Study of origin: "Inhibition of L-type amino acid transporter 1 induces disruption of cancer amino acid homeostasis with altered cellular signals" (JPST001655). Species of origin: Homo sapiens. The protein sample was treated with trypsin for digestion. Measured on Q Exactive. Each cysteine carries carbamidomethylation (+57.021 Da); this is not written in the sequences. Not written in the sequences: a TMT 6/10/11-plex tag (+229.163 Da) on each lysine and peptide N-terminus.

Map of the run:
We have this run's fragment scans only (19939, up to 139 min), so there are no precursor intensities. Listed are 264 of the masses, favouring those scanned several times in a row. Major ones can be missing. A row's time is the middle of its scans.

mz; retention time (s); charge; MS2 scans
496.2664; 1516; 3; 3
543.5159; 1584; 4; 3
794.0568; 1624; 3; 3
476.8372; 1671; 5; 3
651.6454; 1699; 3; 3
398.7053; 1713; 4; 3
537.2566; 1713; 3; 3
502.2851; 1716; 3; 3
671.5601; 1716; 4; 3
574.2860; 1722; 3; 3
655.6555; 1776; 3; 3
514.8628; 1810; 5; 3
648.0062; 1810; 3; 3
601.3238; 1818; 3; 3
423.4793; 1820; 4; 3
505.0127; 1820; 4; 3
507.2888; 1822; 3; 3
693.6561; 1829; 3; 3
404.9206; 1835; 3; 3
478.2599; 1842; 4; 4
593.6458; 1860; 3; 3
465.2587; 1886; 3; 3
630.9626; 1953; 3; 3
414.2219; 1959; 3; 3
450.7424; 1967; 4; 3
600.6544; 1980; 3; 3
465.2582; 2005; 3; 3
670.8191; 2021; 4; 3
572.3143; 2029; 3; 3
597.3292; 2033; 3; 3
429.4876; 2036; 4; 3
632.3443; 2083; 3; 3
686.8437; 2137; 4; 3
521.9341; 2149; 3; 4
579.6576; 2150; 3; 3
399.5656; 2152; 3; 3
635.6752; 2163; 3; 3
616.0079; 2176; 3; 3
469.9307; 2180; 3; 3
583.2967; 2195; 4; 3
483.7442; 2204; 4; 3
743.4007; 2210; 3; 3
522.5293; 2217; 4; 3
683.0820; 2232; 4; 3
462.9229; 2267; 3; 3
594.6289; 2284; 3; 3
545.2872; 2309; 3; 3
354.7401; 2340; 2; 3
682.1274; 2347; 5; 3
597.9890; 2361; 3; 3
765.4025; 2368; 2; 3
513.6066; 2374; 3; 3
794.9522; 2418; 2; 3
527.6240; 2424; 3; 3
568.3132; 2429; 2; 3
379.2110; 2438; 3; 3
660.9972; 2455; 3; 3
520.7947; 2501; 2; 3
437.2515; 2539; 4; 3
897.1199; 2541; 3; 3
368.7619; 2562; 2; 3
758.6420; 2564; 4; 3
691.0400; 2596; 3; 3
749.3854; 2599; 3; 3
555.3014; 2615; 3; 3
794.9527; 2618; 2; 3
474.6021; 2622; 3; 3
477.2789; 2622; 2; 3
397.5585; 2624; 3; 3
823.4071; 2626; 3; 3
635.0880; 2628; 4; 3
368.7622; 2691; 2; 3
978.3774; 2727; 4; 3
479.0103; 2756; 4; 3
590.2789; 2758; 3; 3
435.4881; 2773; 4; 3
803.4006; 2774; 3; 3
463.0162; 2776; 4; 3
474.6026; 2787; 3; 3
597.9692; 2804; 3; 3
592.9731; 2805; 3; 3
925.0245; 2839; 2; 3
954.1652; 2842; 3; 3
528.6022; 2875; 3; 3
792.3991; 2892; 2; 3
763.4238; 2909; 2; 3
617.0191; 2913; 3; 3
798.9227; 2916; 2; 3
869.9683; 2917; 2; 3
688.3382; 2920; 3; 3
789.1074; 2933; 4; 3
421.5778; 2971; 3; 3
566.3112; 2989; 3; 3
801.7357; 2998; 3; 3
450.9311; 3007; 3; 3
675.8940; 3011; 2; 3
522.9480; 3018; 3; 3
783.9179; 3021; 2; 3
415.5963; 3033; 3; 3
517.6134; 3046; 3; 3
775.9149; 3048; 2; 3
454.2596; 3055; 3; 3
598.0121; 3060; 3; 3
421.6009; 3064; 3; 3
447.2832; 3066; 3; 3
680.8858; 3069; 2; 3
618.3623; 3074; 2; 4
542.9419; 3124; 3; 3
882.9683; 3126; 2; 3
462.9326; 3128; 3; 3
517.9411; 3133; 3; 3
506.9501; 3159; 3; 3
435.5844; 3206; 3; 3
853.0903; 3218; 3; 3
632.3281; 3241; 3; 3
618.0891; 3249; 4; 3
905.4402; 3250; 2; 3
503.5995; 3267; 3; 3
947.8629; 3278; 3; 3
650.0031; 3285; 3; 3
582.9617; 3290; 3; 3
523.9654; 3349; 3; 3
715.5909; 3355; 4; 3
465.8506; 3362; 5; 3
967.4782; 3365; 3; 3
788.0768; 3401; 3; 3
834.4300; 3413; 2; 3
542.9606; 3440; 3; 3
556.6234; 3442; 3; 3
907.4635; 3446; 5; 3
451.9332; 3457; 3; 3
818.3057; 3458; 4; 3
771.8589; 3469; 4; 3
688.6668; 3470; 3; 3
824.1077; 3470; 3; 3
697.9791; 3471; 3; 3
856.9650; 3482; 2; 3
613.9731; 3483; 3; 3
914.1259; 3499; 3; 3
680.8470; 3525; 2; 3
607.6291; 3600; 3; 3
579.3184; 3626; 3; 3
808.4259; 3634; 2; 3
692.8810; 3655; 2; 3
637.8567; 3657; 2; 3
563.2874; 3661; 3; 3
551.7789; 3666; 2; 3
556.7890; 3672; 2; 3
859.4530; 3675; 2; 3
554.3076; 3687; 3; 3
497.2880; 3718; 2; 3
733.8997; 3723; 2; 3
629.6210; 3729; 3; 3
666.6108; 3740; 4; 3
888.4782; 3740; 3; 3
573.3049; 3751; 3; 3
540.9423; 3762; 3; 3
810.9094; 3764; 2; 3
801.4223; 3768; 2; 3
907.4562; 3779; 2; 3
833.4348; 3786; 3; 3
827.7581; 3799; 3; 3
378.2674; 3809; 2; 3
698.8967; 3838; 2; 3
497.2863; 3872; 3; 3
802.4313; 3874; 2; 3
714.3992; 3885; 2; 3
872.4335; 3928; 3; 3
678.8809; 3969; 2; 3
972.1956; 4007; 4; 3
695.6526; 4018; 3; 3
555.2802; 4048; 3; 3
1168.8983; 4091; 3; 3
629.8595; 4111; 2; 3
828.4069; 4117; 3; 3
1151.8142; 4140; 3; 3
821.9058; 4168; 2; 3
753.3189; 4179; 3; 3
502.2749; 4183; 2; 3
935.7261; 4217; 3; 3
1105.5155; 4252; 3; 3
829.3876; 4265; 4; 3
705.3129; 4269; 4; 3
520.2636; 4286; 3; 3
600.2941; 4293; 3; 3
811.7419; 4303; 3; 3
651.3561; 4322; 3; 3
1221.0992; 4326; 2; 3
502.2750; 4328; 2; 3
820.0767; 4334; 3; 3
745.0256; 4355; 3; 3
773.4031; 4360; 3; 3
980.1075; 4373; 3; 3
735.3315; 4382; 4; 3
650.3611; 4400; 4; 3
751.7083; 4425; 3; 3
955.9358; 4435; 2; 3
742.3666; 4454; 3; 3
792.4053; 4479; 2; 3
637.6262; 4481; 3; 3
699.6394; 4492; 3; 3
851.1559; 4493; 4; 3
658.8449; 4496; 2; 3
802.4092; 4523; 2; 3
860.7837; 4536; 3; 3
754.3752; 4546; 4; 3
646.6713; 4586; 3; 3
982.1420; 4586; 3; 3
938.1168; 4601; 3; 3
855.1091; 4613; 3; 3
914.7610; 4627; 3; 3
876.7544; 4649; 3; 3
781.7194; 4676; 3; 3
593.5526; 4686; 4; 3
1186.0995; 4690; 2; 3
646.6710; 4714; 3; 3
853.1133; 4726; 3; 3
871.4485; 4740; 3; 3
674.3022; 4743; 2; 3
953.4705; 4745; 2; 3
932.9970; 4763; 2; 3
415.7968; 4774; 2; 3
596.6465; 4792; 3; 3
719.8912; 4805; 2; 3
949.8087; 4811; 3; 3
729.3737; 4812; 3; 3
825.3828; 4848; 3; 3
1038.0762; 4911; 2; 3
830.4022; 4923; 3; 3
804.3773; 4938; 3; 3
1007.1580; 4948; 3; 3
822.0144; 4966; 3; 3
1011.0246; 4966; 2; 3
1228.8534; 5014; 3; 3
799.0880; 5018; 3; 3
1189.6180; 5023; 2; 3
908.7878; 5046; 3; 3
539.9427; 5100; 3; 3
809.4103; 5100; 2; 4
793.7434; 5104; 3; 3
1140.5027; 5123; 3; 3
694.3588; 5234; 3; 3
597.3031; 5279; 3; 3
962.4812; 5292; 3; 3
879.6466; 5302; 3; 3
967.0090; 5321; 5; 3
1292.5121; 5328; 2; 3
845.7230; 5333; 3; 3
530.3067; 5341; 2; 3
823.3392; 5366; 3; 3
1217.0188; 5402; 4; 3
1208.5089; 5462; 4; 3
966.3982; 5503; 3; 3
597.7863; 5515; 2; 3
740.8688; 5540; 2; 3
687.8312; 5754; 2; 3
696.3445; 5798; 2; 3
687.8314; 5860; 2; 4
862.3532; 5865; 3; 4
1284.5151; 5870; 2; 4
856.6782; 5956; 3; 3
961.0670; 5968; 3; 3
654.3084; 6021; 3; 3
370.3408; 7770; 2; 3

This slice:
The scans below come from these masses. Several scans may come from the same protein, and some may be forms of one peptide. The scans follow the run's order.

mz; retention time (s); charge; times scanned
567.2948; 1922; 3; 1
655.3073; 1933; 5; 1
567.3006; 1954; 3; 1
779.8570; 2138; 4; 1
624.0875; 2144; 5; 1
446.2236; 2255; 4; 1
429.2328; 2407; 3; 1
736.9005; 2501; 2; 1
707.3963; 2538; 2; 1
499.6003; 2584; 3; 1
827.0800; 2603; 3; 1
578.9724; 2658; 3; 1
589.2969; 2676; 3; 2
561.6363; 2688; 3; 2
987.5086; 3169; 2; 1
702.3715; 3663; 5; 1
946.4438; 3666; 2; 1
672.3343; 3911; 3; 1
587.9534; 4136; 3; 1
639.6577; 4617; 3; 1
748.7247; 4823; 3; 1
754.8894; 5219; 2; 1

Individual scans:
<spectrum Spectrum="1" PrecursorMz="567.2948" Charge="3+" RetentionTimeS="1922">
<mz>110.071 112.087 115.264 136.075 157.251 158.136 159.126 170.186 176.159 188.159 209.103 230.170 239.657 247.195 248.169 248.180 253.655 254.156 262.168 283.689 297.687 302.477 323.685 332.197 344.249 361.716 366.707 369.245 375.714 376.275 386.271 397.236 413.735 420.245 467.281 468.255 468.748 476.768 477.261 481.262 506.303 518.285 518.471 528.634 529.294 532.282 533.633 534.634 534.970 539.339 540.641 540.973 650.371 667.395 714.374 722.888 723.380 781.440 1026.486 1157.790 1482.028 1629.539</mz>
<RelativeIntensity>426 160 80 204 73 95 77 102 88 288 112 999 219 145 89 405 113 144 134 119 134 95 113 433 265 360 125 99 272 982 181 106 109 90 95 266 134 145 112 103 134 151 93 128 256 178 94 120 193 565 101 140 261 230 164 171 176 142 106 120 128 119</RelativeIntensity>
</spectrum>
Proposed peptide: RHAS[Phospho]SANQYK (high)
Matched peaks:
110.071 → H immonium
112.087 → R-NH3 immonium
136.075 → Y immonium
230.170 → intact tag
253.655 → b2-NH3²⁺
262.168 → b2²⁺
297.687 → b3²⁺
332.197 → b4-H3PO4²⁺
375.714 → b5-H3PO4²⁺
376.275 → y1
386.271 → b1
468.255 → b7-H3PO4²⁺
506.303 → b2-NH3
532.282 → b8-H3PO4²⁺
534.634 → parent-H3PO4³⁺
534.970 → parent-H3PO4³⁺+i
539.339 → y2
650.371 → y3-NH3
667.395 → y3
781.440 → y4

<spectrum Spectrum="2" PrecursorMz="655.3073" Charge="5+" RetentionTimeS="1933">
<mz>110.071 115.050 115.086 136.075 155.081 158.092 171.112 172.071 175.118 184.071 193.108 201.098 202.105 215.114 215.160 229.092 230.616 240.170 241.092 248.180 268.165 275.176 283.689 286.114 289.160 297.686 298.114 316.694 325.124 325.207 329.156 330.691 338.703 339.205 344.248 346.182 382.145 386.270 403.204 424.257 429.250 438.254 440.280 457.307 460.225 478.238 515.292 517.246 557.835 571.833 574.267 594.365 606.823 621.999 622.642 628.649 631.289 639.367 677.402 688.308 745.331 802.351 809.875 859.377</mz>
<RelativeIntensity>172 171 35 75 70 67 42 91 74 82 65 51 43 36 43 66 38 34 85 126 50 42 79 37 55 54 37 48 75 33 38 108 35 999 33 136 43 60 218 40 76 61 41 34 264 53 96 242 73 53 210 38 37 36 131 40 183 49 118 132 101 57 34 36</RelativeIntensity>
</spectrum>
Proposed peptide: RAHT[Phospho]PTPGIYM[Oxidation]GRPTHSGGGGGGGGGGGGGGGGR (high)
Matched peaks:
110.071 → H immonium
115.050 → int(GG)
136.075 → Y immonium
155.081 → int(PG)
158.092 → y1-NH3
171.112 → int(GI)
172.071 → int(GGG)
175.118 → y1
202.105 → y5²⁺
215.114 → y2-NH3
229.092 → int(GGGG)
230.616 → y6²⁺
268.165 → int(PGI)
289.160 → y3
297.686 → b3²⁺
329.156 → y4-NH3
339.205 → b4-H3PO4²⁺
346.182 → y4
386.270 → b1
403.204 → y5
438.254 → b6-H3PO4²⁺
440.280 → b2-NH3
457.307 → b2
460.225 → y6
478.238 → b6-H2O²⁺
515.292 → b8-H3PO4²⁺
517.246 → y7
571.833 → b9-H3PO4²⁺
574.267 → y8
594.365 → b3
631.289 → y9
677.402 → b4-H3PO4
688.308 → y10
745.331 → y11
802.351 → y12
859.377 → y13

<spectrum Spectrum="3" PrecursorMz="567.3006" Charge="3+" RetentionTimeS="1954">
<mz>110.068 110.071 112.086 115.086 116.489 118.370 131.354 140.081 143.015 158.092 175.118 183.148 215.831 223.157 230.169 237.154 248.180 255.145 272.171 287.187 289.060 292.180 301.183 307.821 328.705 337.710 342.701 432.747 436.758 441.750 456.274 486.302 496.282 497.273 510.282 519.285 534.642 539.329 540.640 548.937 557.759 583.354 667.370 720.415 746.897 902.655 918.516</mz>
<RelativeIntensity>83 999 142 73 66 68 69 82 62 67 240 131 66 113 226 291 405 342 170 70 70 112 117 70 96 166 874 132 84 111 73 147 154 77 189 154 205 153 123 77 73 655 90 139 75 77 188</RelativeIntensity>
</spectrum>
Proposed peptide: SRQT[Phospho]PTHPLTPR (very high)
Matched peaks:
110.071 → H immonium
112.086 → R-NH3 immonium
158.092 → y1-NH3
175.118 → y1
230.169 → intact tag
237.154 → b2²⁺
255.145 → y2-NH3
272.171 → y2
292.180 → y5²⁺
301.183 → b3²⁺
342.701 → b4-H3PO4²⁺
441.750 → b6-H3PO4²⁺
456.274 → b2-NH3
486.302 → y4
510.282 → b7-H3PO4²⁺
534.642 → parent-H3PO4³⁺
583.354 → y5
720.415 → y6
918.516 → y8

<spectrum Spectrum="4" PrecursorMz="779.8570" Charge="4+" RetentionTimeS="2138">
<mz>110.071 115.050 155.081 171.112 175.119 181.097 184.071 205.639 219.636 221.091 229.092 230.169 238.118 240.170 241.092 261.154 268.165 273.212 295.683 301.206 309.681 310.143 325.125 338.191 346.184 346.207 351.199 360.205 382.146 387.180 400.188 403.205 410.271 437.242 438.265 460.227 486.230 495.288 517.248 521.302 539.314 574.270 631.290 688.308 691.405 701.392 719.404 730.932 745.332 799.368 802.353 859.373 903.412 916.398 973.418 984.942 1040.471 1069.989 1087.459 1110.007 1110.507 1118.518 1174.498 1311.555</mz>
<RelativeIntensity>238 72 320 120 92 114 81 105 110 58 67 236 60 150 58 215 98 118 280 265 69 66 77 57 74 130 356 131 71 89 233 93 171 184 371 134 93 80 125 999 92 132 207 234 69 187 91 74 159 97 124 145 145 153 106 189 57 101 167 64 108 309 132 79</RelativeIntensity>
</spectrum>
Relative to scan 2, this peptide measures about 156.10 Da lighter. Shared peaks include scan 2's y6, y7, y8, y9, y10, y11, y12 and y13. Moved by the same mass, divided by the ion's charge: scan 2's b2 to 301.206 (b1 here), b3 to 438.265 (b2 here), b3²⁺ to 219.636 (b2²⁺ here).
Proposed peptide: AHT[Phospho]PTPGIYM[Oxidation]GRPTHSGGGGGGGGGGGGGGGGR (moderate) or AHTPT[Phospho]PGIYM[Oxidation]GRPTHSGGGGGGGGGGGGGGGGR (very low)
Matched peaks, taking the likeliest candidate:
110.071 → H immonium
115.050 → int(GG)
155.081 → int(PG)
171.112 → int(GI)
175.119 → y1
219.636 → b2²⁺
229.092 → int(GGGG)
230.169 → intact tag
261.154 → b3-H3PO4²⁺
268.165 → int(PGI)
273.212 → a1
301.206 → b1
309.681 → b4-H3PO4²⁺
310.143 → b3²⁺
346.184 → y4
360.205 → b5-H3PO4²⁺
400.188 → b5-H2O²⁺
403.205 → y5
410.271 → a2
437.242 → b7-H3PO4²⁺
438.265 → b2
460.227 → y6
486.230 → b7²⁺
517.248 → y7
521.302 → b3-H3PO4
574.270 → y8
631.290 → y9
688.308 → y10
719.404 → b5-H3PO4
745.332 → y11
799.368 → b5-H2O
802.353 → y12
859.373 → y13
916.398 → y14
973.418 → y15
1087.459 → y17
1174.498 → y18
1311.555 → y19

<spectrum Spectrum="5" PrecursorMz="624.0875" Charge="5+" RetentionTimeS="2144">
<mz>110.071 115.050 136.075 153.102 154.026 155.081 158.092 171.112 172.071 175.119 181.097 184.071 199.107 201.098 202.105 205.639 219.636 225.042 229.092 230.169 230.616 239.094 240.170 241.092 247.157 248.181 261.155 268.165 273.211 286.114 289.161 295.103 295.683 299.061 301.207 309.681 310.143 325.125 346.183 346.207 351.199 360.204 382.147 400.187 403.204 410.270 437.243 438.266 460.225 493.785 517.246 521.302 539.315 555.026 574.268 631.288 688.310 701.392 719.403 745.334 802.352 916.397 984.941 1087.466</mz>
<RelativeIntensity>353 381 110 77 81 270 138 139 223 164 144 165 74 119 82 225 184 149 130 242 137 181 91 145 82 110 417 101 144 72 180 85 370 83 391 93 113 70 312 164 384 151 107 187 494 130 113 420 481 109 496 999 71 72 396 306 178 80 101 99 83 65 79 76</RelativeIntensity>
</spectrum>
Compared with scan 2, this peptide measures about 156.10 Da lighter. Shared peaks include scan 2's y6, y6²⁺, y7, y8, y9, y10, y11 and y12. Moved by the same mass, divided by the ion's charge: that scan's b2 to 301.207 (b1 here), b3 to 438.266 (b2 here), b3²⁺ to 219.636 (b2²⁺ here).
Proposed peptide: AHT[Phospho]PTPGIYM[Oxidation]GRPTHSGGGGGGGGGGGGGGGGR (high) or AHTPT[Phospho]PGIYM[Oxidation]GRPTHSGGGGGGGGGGGGGGGGR (very low)
Matched peaks, taking the likeliest candidate:
110.071 → H immonium
115.050 → int(GG)
136.075 → Y immonium
155.081 → int(PG)
158.092 → y1-NH3
171.112 → int(GI)
172.071 → int(GGG)
175.119 → y1
181.097 → int(PT-H2O)
199.107 → int(PT)
202.105 → y5²⁺
219.636 → b2²⁺
229.092 → int(GGGG)
230.169 → intact tag
230.616 → y6²⁺
261.155 → b3-H3PO4²⁺
268.165 → int(PGI)
273.211 → a1
289.161 → y3
301.207 → b1
309.681 → b4-H3PO4²⁺
310.143 → b3²⁺
346.183 → y4
360.204 → b5-H3PO4²⁺
400.187 → b5-H2O²⁺
403.204 → y5
410.270 → a2
437.243 → b7-H3PO4²⁺
438.266 → b2
460.225 → y6
493.785 → b8-H3PO4²⁺
517.246 → y7
521.302 → b3-H3PO4
574.268 → y8
631.288 → y9
688.310 → y10
719.403 → b5-H3PO4
745.334 → y11
802.352 → y12
916.397 → y14
1087.466 → y17

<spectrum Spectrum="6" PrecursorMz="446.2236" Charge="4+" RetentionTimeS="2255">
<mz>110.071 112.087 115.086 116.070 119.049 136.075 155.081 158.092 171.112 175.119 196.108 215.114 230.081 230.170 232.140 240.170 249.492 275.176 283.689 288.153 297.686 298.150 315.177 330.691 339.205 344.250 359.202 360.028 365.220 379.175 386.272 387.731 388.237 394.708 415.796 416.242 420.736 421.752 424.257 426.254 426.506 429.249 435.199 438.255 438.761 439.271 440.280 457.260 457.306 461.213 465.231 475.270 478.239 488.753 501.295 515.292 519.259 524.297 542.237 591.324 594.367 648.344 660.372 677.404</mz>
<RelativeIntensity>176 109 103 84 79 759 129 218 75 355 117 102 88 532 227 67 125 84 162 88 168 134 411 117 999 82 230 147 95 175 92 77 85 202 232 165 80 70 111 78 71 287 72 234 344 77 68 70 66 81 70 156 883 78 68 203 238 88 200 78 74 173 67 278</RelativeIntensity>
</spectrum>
Against scan 2, the neutral mass is about 1490.63 Da lighter. Shared peaks include scan 2's b1, b2, b3, b3²⁺ and y1.
Proposed peptide: RAHT[Phospho]PTPGIYM[Oxidation]GR (very high)
Matched peaks:
110.071 → H immonium
112.087 → R-NH3 immonium
136.075 → Y immonium
155.081 → int(PG)
158.092 → y1-NH3
171.112 → int(GI)
175.119 → y1
215.114 → y2-NH3
230.170 → intact tag
232.140 → y2
297.686 → b3²⁺
315.177 → y3-CH4SO
339.205 → b4-H3PO4²⁺
379.175 → y3
386.272 → b1
387.731 → b5-H3PO4²⁺
438.255 → b6-H3PO4²⁺
440.280 → b2-NH3
457.306 → b2
478.239 → b6-H2O²⁺
515.292 → b8-H3PO4²⁺
542.237 → y4
591.324 → y5-CH4SO
594.367 → b3
648.344 → y6-CH4SO
677.404 → b4-H3PO4

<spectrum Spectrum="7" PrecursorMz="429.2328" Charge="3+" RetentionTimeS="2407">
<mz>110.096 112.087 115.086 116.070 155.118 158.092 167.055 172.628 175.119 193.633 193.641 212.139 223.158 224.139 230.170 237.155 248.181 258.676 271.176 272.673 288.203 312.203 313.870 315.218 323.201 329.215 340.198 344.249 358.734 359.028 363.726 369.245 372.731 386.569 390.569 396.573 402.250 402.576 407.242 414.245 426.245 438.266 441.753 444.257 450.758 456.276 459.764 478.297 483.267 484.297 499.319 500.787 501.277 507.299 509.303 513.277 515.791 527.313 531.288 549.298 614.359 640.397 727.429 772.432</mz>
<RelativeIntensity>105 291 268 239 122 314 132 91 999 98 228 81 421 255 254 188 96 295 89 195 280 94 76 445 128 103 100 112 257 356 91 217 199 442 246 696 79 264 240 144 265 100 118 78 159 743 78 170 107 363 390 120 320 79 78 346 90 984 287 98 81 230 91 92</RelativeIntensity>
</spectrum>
Proposed peptide: RSALSS[Phospho]SLR (low) or RSALSSS[Phospho]LR (very low) or RSALS[Phospho]SSLR (very low)
Matched peaks, taking the likeliest candidate:
112.087 → R-NH3 immonium
158.092 → y1-NH3
175.119 → y1
193.641 → b1²⁺
230.170 → intact tag
237.155 → b2²⁺
271.176 → y2-NH3
272.673 → b3²⁺
288.203 → y2
329.215 → b4²⁺
363.726 → b5-H2O²⁺
372.731 → b5²⁺
396.573 → parent-H3PO4³⁺
407.242 → b6-H3PO4²⁺
444.257 → y4-H3PO4
450.758 → b7-H3PO4²⁺
456.276 → b2-NH3
507.299 → b8-H3PO4²⁺
527.313 → b3-NH3
531.288 → y5-H3PO4
640.397 → b4-NH3
727.429 → b5-NH3

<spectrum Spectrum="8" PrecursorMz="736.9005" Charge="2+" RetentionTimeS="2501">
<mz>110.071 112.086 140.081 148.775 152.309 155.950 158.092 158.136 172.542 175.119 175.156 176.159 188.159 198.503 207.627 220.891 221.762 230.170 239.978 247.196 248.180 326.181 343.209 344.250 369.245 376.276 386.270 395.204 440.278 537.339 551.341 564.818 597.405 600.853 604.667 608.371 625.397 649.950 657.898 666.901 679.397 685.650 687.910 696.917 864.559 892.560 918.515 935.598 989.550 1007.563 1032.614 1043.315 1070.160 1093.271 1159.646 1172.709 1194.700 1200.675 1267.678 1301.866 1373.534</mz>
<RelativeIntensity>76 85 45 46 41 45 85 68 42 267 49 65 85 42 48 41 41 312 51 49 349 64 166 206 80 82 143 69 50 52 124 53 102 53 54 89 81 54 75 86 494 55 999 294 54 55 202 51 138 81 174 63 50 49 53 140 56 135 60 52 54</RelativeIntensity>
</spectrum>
Proposed peptide: RAPAPLGAS[Phospho]PAR (very high)
Matched peaks:
112.086 → R-NH3 immonium
158.092 → y1-NH3
175.119 → y1
230.170 → intact tag
326.181 → y3-NH3
343.209 → y3
386.270 → b1
440.278 → b2-NH3
537.339 → b3-NH3
597.405 → a4
600.853 → b11-H3PO4²⁺
608.371 → b4-NH3
625.397 → b4
687.910 → parent-H3PO4²⁺
864.559 → a7
892.560 → b7
918.515 → y10-H3PO4
989.550 → y11-H3PO4
1032.614 → b9-H3PO4

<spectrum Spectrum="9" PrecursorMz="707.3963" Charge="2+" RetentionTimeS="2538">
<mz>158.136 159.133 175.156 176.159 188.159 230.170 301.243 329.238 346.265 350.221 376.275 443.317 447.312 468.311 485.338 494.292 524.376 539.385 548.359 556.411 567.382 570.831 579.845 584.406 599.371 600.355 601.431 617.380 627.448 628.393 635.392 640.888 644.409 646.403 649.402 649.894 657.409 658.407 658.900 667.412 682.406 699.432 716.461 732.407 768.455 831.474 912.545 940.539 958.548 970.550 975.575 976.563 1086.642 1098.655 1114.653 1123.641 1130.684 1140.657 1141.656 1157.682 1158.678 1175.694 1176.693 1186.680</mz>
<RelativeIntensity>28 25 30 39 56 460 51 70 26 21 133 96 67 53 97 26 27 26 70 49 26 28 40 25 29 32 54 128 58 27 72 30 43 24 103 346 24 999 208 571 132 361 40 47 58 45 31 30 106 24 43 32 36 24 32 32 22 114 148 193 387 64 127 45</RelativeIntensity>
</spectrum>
Proposed peptide: VRVDS[Phospho]TAK (very high)
Matched peaks:
230.170 → intact tag
301.243 → a1
329.238 → b1
350.221 → b4²⁺
376.275 → y1
447.312 → y2
468.311 → b2-NH3
485.338 → b2
494.292 → y7-H3PO4²⁺
548.359 → y3
556.411 → a3
567.382 → b3-NH3
584.406 → b3
617.380 → y4-H3PO4
658.407 → parent-H3PO4²⁺
682.406 → b4-NH3
699.432 → b4
732.407 → y5-H3PO4
768.455 → b5-H3PO4
831.474 → y6-H3PO4
940.539 → b7-H3PO4

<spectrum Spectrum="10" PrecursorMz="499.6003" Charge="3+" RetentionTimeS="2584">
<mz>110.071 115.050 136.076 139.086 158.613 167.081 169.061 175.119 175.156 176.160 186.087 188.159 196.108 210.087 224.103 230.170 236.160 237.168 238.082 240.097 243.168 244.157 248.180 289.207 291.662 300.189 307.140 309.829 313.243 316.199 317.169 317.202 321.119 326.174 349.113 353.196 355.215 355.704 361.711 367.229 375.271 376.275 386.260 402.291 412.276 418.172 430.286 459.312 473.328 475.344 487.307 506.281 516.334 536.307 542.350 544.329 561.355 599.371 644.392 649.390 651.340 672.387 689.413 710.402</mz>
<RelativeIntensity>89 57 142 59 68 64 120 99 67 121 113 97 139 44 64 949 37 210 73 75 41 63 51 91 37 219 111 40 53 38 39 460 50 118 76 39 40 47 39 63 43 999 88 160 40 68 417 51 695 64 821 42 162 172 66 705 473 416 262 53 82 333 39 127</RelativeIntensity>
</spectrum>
Proposed peptide: SLGGQQGS[Phospho]PK (very high)
Matched peaks:
115.050 → int(GG)
186.087 → int(GQ)
230.170 → intact tag
237.168 → y2²⁺
289.207 → a1
300.189 → y4-H3PO4²⁺
317.202 → b1
376.275 → y1
402.291 → a2
412.276 → b2-H2O
430.286 → b2
459.312 → a3
473.328 → y2
487.307 → b3
516.334 → a4
542.350 → y3-H3PO4
544.329 → b4
599.371 → y4-H3PO4
644.392 → a5
672.387 → b5

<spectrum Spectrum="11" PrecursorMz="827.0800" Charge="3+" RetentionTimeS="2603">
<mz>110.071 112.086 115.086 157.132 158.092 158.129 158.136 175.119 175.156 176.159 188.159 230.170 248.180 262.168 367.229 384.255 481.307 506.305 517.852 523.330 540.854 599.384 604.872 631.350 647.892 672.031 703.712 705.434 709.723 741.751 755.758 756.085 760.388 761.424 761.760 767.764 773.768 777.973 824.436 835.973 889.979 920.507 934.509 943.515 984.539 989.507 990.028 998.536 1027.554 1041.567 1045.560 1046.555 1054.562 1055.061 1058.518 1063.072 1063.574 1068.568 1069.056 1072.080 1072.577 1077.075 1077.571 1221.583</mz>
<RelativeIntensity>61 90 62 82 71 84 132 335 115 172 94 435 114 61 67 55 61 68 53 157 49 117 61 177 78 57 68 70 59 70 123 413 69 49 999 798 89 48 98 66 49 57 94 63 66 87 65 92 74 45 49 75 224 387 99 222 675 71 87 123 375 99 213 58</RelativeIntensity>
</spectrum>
Proposed peptide: HRIS[Phospho]KYS[Phospho]QTESQQIR (low) or HRISKY[Phospho]S[Phospho]QTESQQIR (very low) or HRISKY[Phospho]SQT[Phospho]ESQQIR (very low) or HRIS[Phospho]KYSQT[Phospho]ESQQIR (very low)
Matched peaks, taking the likeliest candidate:
110.071 → H immonium
112.086 → R-NH3 immonium
158.092 → y1-NH3
175.119 → y1
230.170 → intact tag
262.168 → b2²⁺
367.229 → b1
506.305 → b2-NH3
523.330 → b2
631.350 → y5
705.434 → b4-H3PO4
760.388 → y6
989.507 → y8
1058.518 → y9-H3PO4
1221.583 → y10-H3PO4

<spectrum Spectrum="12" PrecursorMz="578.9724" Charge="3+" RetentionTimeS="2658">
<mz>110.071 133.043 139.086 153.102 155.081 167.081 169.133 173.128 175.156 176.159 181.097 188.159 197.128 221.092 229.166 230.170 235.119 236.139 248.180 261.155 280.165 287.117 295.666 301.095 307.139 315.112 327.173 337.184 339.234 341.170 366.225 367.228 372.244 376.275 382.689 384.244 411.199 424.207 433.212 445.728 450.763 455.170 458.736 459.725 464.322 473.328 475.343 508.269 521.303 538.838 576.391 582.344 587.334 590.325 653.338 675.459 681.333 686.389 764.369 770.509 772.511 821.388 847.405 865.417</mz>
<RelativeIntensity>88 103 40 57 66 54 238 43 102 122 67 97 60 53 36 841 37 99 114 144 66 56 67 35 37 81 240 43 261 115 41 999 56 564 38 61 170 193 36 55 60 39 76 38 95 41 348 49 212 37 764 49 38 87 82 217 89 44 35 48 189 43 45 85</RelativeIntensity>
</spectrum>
Proposed peptide: HPGCT[Phospho]TPVTVK (moderate) or HPGCTT[Phospho]PVTVK (very low)
Matched peaks, taking the likeliest candidate:
110.071 → H immonium
133.043 → C(cam) immonium
155.081 → int(PG)
169.133 → int(PV-CO)
197.128 → int(PV)
230.170 → intact tag
261.155 → b3²⁺
315.112 → int(PGC)
339.234 → a1
341.170 → b4²⁺
367.228 → b1
376.275 → y1
382.689 → b5-H3PO4²⁺
433.212 → b6-H3PO4²⁺
475.343 → y2
521.303 → b3
576.391 → y3
587.334 → y9-H3PO4²⁺
653.338 → a4
675.459 → y4
681.333 → b4
764.369 → b5-H3PO4
772.511 → y5
865.417 → b6-H3PO4

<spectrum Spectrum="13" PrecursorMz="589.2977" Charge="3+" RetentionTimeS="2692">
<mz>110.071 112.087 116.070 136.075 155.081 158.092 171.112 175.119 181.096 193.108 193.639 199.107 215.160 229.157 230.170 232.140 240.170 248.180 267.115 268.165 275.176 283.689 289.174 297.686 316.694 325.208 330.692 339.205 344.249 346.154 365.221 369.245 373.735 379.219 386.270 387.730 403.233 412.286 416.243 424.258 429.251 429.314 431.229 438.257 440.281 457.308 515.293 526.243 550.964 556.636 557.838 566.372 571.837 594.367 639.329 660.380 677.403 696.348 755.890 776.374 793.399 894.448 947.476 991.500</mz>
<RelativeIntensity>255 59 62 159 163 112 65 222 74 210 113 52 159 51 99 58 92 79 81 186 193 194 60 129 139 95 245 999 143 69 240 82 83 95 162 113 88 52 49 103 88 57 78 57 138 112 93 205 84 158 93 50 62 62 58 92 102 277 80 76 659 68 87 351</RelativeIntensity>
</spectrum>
Compared with scan 6, this peptide measures about 15.99 Da lighter. Shared peaks include scan 6's b1, b2, b3, b3²⁺, y1 and y2. Moved by the same mass: scan 6's y4 to 526.243.
Proposed peptide: RAHT[Phospho]PTPGIYMGR (very high)
Matched peaks:
110.071 → H immonium
112.087 → R-NH3 immonium
136.075 → Y immonium
155.081 → int(PG)
158.092 → y1-NH3
171.112 → int(GI)
175.119 → y1
181.096 → int(PT-H2O)
193.639 → b1²⁺
199.107 → int(PT)
229.157 → b2²⁺
230.170 → intact tag
232.140 → y2
268.165 → int(PGI)
289.174 → b3-NH3²⁺
297.686 → b3²⁺
339.205 → b4-H3PO4²⁺
346.154 → y3-NH3
386.270 → b1
387.730 → b5-H3PO4²⁺
429.314 → a2
431.229 → int(PGIY)
438.257 → b6-H3PO4²⁺
440.281 → b2-NH3
457.308 → b2
515.293 → b8-H3PO4²⁺
526.243 → y4
556.636 → parent-H3PO4³⁺
566.372 → a3
571.837 → b9-H3PO4²⁺
594.367 → b3
639.329 → y5
677.403 → b4-H3PO4
696.348 → y6
776.374 → y7-NH3
793.399 → y7
894.448 → y8
991.500 → y9

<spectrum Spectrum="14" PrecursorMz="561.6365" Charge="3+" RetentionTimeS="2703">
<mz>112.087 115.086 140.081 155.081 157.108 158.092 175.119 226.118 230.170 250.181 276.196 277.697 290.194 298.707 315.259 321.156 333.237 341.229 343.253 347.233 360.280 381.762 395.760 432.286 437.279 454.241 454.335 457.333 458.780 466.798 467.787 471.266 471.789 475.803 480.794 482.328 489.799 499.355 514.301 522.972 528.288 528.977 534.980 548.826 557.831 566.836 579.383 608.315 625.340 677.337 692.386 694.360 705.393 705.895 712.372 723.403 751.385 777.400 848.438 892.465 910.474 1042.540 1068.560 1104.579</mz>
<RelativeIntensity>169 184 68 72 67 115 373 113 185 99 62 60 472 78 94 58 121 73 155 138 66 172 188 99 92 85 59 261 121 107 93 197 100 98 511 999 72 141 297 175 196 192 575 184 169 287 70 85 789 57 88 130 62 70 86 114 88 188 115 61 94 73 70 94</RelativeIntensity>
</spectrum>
Proposed peptide: LRPPPT[Phospho]SPGPQAR (moderate) or LRPPPTS[Phospho]PGPQAR (very low)
Matched peaks, taking the likeliest candidate:
112.087 → R-NH3 immonium
155.081 → int(PG)
157.108 → y1-H2O
158.092 → y1-NH3
175.119 → y1
226.118 → int(PQ)
230.170 → intact tag
250.181 → b2²⁺
290.194 → b3-NH3²⁺
298.707 → b3²⁺
315.259 → a1
343.253 → b1
347.233 → b4²⁺
395.760 → b5²⁺
437.279 → b6-H3PO4²⁺
454.241 → y4-NH3
471.266 → y4
480.794 → b7-H3PO4²⁺
482.328 → b2-NH3
499.355 → b2
528.288 → y5
528.977 → parent-H3PO4³⁺
557.831 → b9-H3PO4²⁺
579.383 → b3-NH3
608.315 → y6-NH3
625.340 → y6
694.360 → y7-H2O
712.372 → y7
892.465 → y9-H3PO4

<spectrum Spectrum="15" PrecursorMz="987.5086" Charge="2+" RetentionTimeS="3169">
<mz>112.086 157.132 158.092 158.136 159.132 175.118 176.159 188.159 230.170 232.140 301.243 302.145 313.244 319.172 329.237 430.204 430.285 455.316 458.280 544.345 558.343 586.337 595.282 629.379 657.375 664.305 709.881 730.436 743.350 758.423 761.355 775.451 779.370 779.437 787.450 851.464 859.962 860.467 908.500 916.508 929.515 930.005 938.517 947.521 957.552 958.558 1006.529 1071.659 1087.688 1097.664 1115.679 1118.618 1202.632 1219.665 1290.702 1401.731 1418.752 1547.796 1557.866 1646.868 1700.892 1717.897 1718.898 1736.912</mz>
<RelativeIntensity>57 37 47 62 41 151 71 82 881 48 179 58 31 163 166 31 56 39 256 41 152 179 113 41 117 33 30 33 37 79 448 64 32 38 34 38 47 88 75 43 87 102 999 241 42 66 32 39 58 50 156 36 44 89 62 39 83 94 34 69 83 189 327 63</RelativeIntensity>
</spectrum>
Proposed peptide: VEQATKPS[Phospho]FESGR (very high)
Matched peaks:
112.086 → R-NH3 immonium
158.092 → y1-NH3
175.118 → y1
230.170 → intact tag
232.140 → y2
301.243 → a1
302.145 → y3-NH3
319.172 → y3
329.237 → b1
430.204 → y4-H2O
430.285 → a2
455.316 → int(KP)
458.280 → b2
558.343 → b6²⁺
586.337 → b3
595.282 → y5
629.379 → a4
657.375 → b4
664.305 → y6-H3PO4
709.881 → y11-H3PO4²⁺
758.423 → b5
761.355 → y7-H3PO4
779.437 → b10-H3PO4²⁺
851.464 → b12-H3PO4²⁺
938.517 → parent-H3PO4²⁺
1087.688 → a6
1097.664 → b6-H2O
1115.679 → b6
1118.618 → y8-H3PO4
1219.665 → y9-H3PO4
1290.702 → y10-H3PO4
1418.752 → y11-H3PO4
1547.796 → y12-H3PO4
1557.866 → b10-H3PO4

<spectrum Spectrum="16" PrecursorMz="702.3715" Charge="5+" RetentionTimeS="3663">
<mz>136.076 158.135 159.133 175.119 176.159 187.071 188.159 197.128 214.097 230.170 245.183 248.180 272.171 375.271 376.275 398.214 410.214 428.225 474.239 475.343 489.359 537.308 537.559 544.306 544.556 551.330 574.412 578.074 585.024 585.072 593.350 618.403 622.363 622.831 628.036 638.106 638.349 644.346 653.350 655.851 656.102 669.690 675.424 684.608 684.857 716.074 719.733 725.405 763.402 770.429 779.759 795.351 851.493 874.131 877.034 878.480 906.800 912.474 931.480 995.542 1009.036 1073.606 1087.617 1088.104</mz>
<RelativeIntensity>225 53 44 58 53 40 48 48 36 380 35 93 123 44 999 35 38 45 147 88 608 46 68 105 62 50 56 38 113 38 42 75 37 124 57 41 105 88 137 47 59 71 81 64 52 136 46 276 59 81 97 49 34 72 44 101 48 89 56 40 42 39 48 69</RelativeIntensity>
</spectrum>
Proposed peptide: EDKPKPVRDEYEYVS[Phospho]DDGELK (low) or EDKPKPVRDEYEY[Phospho]VSDDGELK (very low) or EDKPKPVRDEY[Phospho]EYVSDDGELK (very low)
Matched peaks, taking the likeliest candidate:
136.076 → Y immonium
187.071 → int(GE)
197.128 → int(PV)
230.170 → intact tag
245.183 → y2²⁺
376.275 → y1
474.239 → b2
489.359 → y2
585.024 → b9³⁺
618.403 → y3
628.036 → b10³⁺
675.424 → y4
725.405 → b12³⁺
779.759 → b13³⁺
877.034 → b9²⁺
906.800 → b16³⁺

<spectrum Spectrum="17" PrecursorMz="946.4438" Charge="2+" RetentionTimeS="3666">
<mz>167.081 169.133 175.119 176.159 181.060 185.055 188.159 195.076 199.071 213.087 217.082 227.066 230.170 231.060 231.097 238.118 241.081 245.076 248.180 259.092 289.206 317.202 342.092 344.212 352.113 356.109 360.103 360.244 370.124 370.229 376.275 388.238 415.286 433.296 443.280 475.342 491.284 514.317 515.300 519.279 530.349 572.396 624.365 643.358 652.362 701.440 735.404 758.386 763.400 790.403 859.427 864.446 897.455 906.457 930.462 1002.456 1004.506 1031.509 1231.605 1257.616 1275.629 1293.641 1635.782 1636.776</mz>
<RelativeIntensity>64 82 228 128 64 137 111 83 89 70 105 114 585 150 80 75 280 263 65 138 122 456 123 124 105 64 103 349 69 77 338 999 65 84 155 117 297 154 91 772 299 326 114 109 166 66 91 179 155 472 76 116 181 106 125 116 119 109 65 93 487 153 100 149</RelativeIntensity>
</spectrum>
Proposed peptide: SAMPFTAS[Phospho]PASSTTAR (very high)
Matched peaks:
175.119 → y1
230.170 → intact tag
289.206 → a1
317.202 → b1
360.244 → a2
370.229 → b2-H2O
388.238 → b2
491.284 → a3
519.279 → b3
735.404 → a5
763.400 → b5
790.403 → y8
859.427 → y9-H3PO4
864.446 → b6
897.455 → parent-H3PO4²⁺
930.462 → y10-H3PO4
1004.506 → b8-H3PO4
1031.509 → y11-H3PO4
1275.629 → y13-H3PO4

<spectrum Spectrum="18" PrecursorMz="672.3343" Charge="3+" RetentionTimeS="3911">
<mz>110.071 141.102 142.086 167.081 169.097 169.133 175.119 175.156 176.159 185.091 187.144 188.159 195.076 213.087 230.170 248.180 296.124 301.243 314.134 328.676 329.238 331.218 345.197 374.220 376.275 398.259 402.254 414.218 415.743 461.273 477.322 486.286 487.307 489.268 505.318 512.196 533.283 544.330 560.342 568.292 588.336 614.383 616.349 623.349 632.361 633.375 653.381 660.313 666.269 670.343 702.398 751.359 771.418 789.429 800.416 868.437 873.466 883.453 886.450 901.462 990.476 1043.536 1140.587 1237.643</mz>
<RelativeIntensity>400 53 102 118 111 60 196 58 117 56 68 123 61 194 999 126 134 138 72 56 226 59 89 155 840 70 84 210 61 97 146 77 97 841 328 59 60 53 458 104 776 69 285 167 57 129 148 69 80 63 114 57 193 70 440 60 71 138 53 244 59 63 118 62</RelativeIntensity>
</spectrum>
Proposed peptide: VCVPDTLNSS[Phospho]QEK (moderate) or VCVPDTLNS[Phospho]SQEK (very low)
Matched peaks, taking the likeliest candidate:
185.091 → int(PD-CO)
213.087 → int(PD)
230.170 → intact tag
296.124 → int(PDT-H2O)
301.243 → a1
314.134 → int(PDT)
329.238 → b1
376.275 → y1
461.273 → a2
487.307 → y2-H2O
489.268 → b2
505.318 → y2
560.342 → a3
588.336 → b3
616.349 → y3-NH3
633.375 → y3
702.398 → y4-H3PO4
789.429 → y5-H3PO4
800.416 → b5
873.466 → a6
883.453 → b6-H2O
901.462 → b6

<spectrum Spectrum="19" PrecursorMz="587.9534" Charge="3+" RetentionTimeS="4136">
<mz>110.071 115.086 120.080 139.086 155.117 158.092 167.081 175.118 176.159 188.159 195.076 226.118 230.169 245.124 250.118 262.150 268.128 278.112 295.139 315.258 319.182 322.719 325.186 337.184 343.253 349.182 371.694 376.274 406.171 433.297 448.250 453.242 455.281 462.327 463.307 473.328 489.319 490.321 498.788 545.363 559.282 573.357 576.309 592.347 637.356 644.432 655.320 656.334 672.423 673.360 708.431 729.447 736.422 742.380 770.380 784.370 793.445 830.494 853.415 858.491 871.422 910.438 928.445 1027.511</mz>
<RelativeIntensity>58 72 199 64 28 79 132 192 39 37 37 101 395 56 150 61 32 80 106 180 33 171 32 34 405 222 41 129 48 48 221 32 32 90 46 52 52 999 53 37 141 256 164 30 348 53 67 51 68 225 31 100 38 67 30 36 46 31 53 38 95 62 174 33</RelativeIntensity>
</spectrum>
Proposed peptide: IFM[Oxidation]VGES[Phospho]PQVSSR (very high)
Matched peaks:
120.080 → F immonium
158.092 → y1-NH3
175.118 → y1
226.118 → int(PQ)
230.169 → intact tag
245.124 → y2-NH3
262.150 → y2
315.258 → a1
325.186 → int(PQV)
337.184 → y6²⁺
343.253 → b1
349.182 → y3
371.694 → y7-H3PO4²⁺
448.250 → y4
462.327 → a2
490.321 → b2
559.282 → y5-NH3
573.357 → b3-CH4SO
576.309 → y5
637.356 → b3
656.334 → y6-NH3
672.423 → b4-CH4SO
673.360 → y6
708.431 → a4
729.447 → b5-CH4SO
736.422 → b4
742.380 → y7-H3PO4
793.445 → b5
858.491 → b6-CH4SO
871.422 → y8-H3PO4
928.445 → y9-H3PO4
1027.511 → y10-H3PO4

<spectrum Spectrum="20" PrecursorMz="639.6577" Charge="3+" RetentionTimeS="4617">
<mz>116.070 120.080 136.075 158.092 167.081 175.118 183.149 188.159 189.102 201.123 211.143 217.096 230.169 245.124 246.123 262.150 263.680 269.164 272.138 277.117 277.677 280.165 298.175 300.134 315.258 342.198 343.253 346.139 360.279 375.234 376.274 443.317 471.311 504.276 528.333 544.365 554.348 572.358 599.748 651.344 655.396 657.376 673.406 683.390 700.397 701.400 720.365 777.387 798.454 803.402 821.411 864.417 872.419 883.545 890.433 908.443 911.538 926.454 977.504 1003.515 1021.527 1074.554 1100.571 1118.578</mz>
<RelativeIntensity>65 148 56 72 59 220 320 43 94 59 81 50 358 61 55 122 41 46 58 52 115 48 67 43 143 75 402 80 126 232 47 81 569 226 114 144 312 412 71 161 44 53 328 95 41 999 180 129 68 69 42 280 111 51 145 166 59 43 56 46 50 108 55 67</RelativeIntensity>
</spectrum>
Proposed peptide: LQTEPLSTS[Phospho]FEISR (high) or LQTEPLST[Phospho]SFEISR (very low)
Matched peaks, taking the likeliest candidate:
120.080 → F immonium
158.092 → y1-NH3
175.118 → y1
183.149 → int(PL-CO)
201.123 → int(LS)
211.143 → int(PL)
230.169 → intact tag
245.124 → y2-NH3
262.150 → y2
277.117 → int(FE)
280.165 → int(PLS-H2O)
298.175 → int(PLS)
315.258 → a1
343.253 → b1
375.234 → y3
443.317 → a2
471.311 → b2
504.276 → y4
544.365 → a3
554.348 → b3-H2O
572.358 → b3
651.344 → y5
673.406 → a4
683.390 → b4-H2O
701.400 → b4
720.365 → y6-H3PO4
798.454 → b5
821.411 → y7-H3PO4
883.545 → a6
908.443 → y8-H3PO4
911.538 → b6
1021.527 → y9-H3PO4
1118.578 → y10-H3PO4

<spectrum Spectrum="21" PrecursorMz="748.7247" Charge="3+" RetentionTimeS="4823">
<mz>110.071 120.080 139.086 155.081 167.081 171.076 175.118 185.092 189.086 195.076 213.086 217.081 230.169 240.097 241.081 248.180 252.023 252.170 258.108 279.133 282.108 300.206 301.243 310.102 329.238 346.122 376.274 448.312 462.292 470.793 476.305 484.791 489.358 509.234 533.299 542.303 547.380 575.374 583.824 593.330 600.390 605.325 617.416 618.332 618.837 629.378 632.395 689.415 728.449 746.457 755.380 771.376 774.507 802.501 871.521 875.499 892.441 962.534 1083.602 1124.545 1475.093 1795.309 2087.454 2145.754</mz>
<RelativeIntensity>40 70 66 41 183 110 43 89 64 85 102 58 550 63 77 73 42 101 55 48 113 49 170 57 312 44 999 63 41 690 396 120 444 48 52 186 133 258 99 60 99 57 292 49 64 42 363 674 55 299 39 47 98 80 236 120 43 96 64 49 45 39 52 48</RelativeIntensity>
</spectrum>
Proposed peptide: VFVGGLS[Phospho]PDTSEEQIK (very high)
Matched peaks:
120.080 → F immonium
171.076 → int(TS-H2O)
185.092 → int(PD-CO)
189.086 → int(TS)
213.086 → int(PD)
217.081 → int(DT)
230.169 → intact tag
240.097 → int(EQ-H2O)
258.108 → int(EQ)
301.243 → a1
329.238 → b1
346.122 → int(SEE)
376.274 → y1
448.312 → a2
476.305 → b2
489.358 → y2
547.380 → a3
575.374 → b3
600.390 → y3-NH3
617.416 → y3
632.395 → b4
689.415 → b5
728.449 → y4-H2O
746.457 → y4
774.507 → a6
802.501 → b6
871.521 → b7-H3PO4
875.499 → y5
962.534 → y6
1083.602 → b9-H3PO4

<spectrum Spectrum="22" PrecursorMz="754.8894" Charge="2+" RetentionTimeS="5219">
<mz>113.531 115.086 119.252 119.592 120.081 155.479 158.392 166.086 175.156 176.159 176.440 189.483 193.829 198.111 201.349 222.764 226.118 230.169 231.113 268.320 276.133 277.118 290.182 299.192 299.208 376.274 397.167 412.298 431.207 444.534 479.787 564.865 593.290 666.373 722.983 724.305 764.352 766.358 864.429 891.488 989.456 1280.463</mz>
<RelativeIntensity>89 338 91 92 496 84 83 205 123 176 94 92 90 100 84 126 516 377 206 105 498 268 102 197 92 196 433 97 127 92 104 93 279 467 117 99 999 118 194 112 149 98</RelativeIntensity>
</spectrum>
Proposed peptide: S[Phospho]PVGNPQLIQF (very high)
Matched peaks:
120.081 → F immonium
166.086 → y1
226.118 → int(PQ)
230.169 → intact tag
276.133 → y2-H2O
277.118 → y2-NH3
397.167 → b1
593.290 → b3
666.373 → b5-H3PO4
764.352 → b5
891.488 → b7-H3PO4
989.456 → b7

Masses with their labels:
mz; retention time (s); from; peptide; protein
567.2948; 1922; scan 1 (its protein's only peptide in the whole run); RHAS[Phospho]SANQYK; AFAP1L1 (rests on one peptide)
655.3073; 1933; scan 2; RAHT[Phospho]PTPGIYM[Oxidation]GRPTHSGGGGGGGGGGGGGGGGR; TRA2A
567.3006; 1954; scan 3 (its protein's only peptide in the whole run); SRQT[Phospho]PTHPLTPR; ORC1 (rests on one peptide)
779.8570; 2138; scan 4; AHT[Phospho]PTPGIYM[Oxidation]GRPTHSGGGGGGGGGGGGGGGGR (site uncertain); TRA2A
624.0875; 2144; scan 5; AHT[Phospho]PTPGIYM[Oxidation]GRPTHSGGGGGGGGGGGGGGGGR (site uncertain); TRA2A
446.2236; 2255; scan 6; RAHT[Phospho]PTPGIYM[Oxidation]GR; TRA2A
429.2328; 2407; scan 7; RSALSS[Phospho]SLR (site uncertain); IQSEC1
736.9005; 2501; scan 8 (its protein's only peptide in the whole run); RAPAPLGAS[Phospho]PAR; ZXDC (rests on one peptide)
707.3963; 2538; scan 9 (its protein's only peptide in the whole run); VRVDS[Phospho]TAK; CCT2 (rests on one peptide)
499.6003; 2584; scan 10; SLGGQQGS[Phospho]PK; IQSEC1
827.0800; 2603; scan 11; HRIS[Phospho]KYS[Phospho]QTESQQIR (site uncertain); ATP13A3
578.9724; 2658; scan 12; HPGCT[Phospho]TPVTVK (site uncertain); KIF20B
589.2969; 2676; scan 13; RAHT[Phospho]PTPGIYMGR; TRA2A
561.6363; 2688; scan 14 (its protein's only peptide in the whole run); LRPPPT[Phospho]SPGPQAR (site uncertain); TSC22D4 (rests on one peptide)
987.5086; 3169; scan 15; VEQATKPS[Phospho]FESGR; RBMX
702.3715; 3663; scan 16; EDKPKPVRDEYEYVS[Phospho]DDGELK (site uncertain); PHF2
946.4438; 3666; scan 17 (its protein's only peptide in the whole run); SAMPFTAS[Phospho]PASSTTAR; PDLIM1 (rests on one peptide)
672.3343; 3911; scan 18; VCVPDTLNSS[Phospho]QEK (site uncertain); KIF20B
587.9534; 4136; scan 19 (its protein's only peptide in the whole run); IFM[Oxidation]VGES[Phospho]PQVSSR; HELB (rests on one peptide)
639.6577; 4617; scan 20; LQTEPLSTS[Phospho]FEISR (site uncertain); KIF20B
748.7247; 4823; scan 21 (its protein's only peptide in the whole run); VFVGGLS[Phospho]PDTSEEQIK; HNRNPDL (rests on one peptide)
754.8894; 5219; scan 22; S[Phospho]PVGNPQLIQF; MARF1

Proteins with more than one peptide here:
- Scans 2, 4, 5, 6 and 13: 3 peptides of Transformer-2 protein homolog alpha (TRA2A, Q13595). These scans cover residues 199-232 of its 282 residues.
- Scans 7 and 10: 2 peptides of IQ motif and SEC7 domain-containing protein 1 (IQSEC1, Q6DN90). These scans cover residues 410-419 and 919-927 of its 963 residues.
- Scans 12, 18 and 20: 3 peptides of Kinesin-like protein KIF20B (KIF20B, Q96Q89). These scans cover residues 479-491, 1580-1593 and 1639-1649 of its 1820 residues.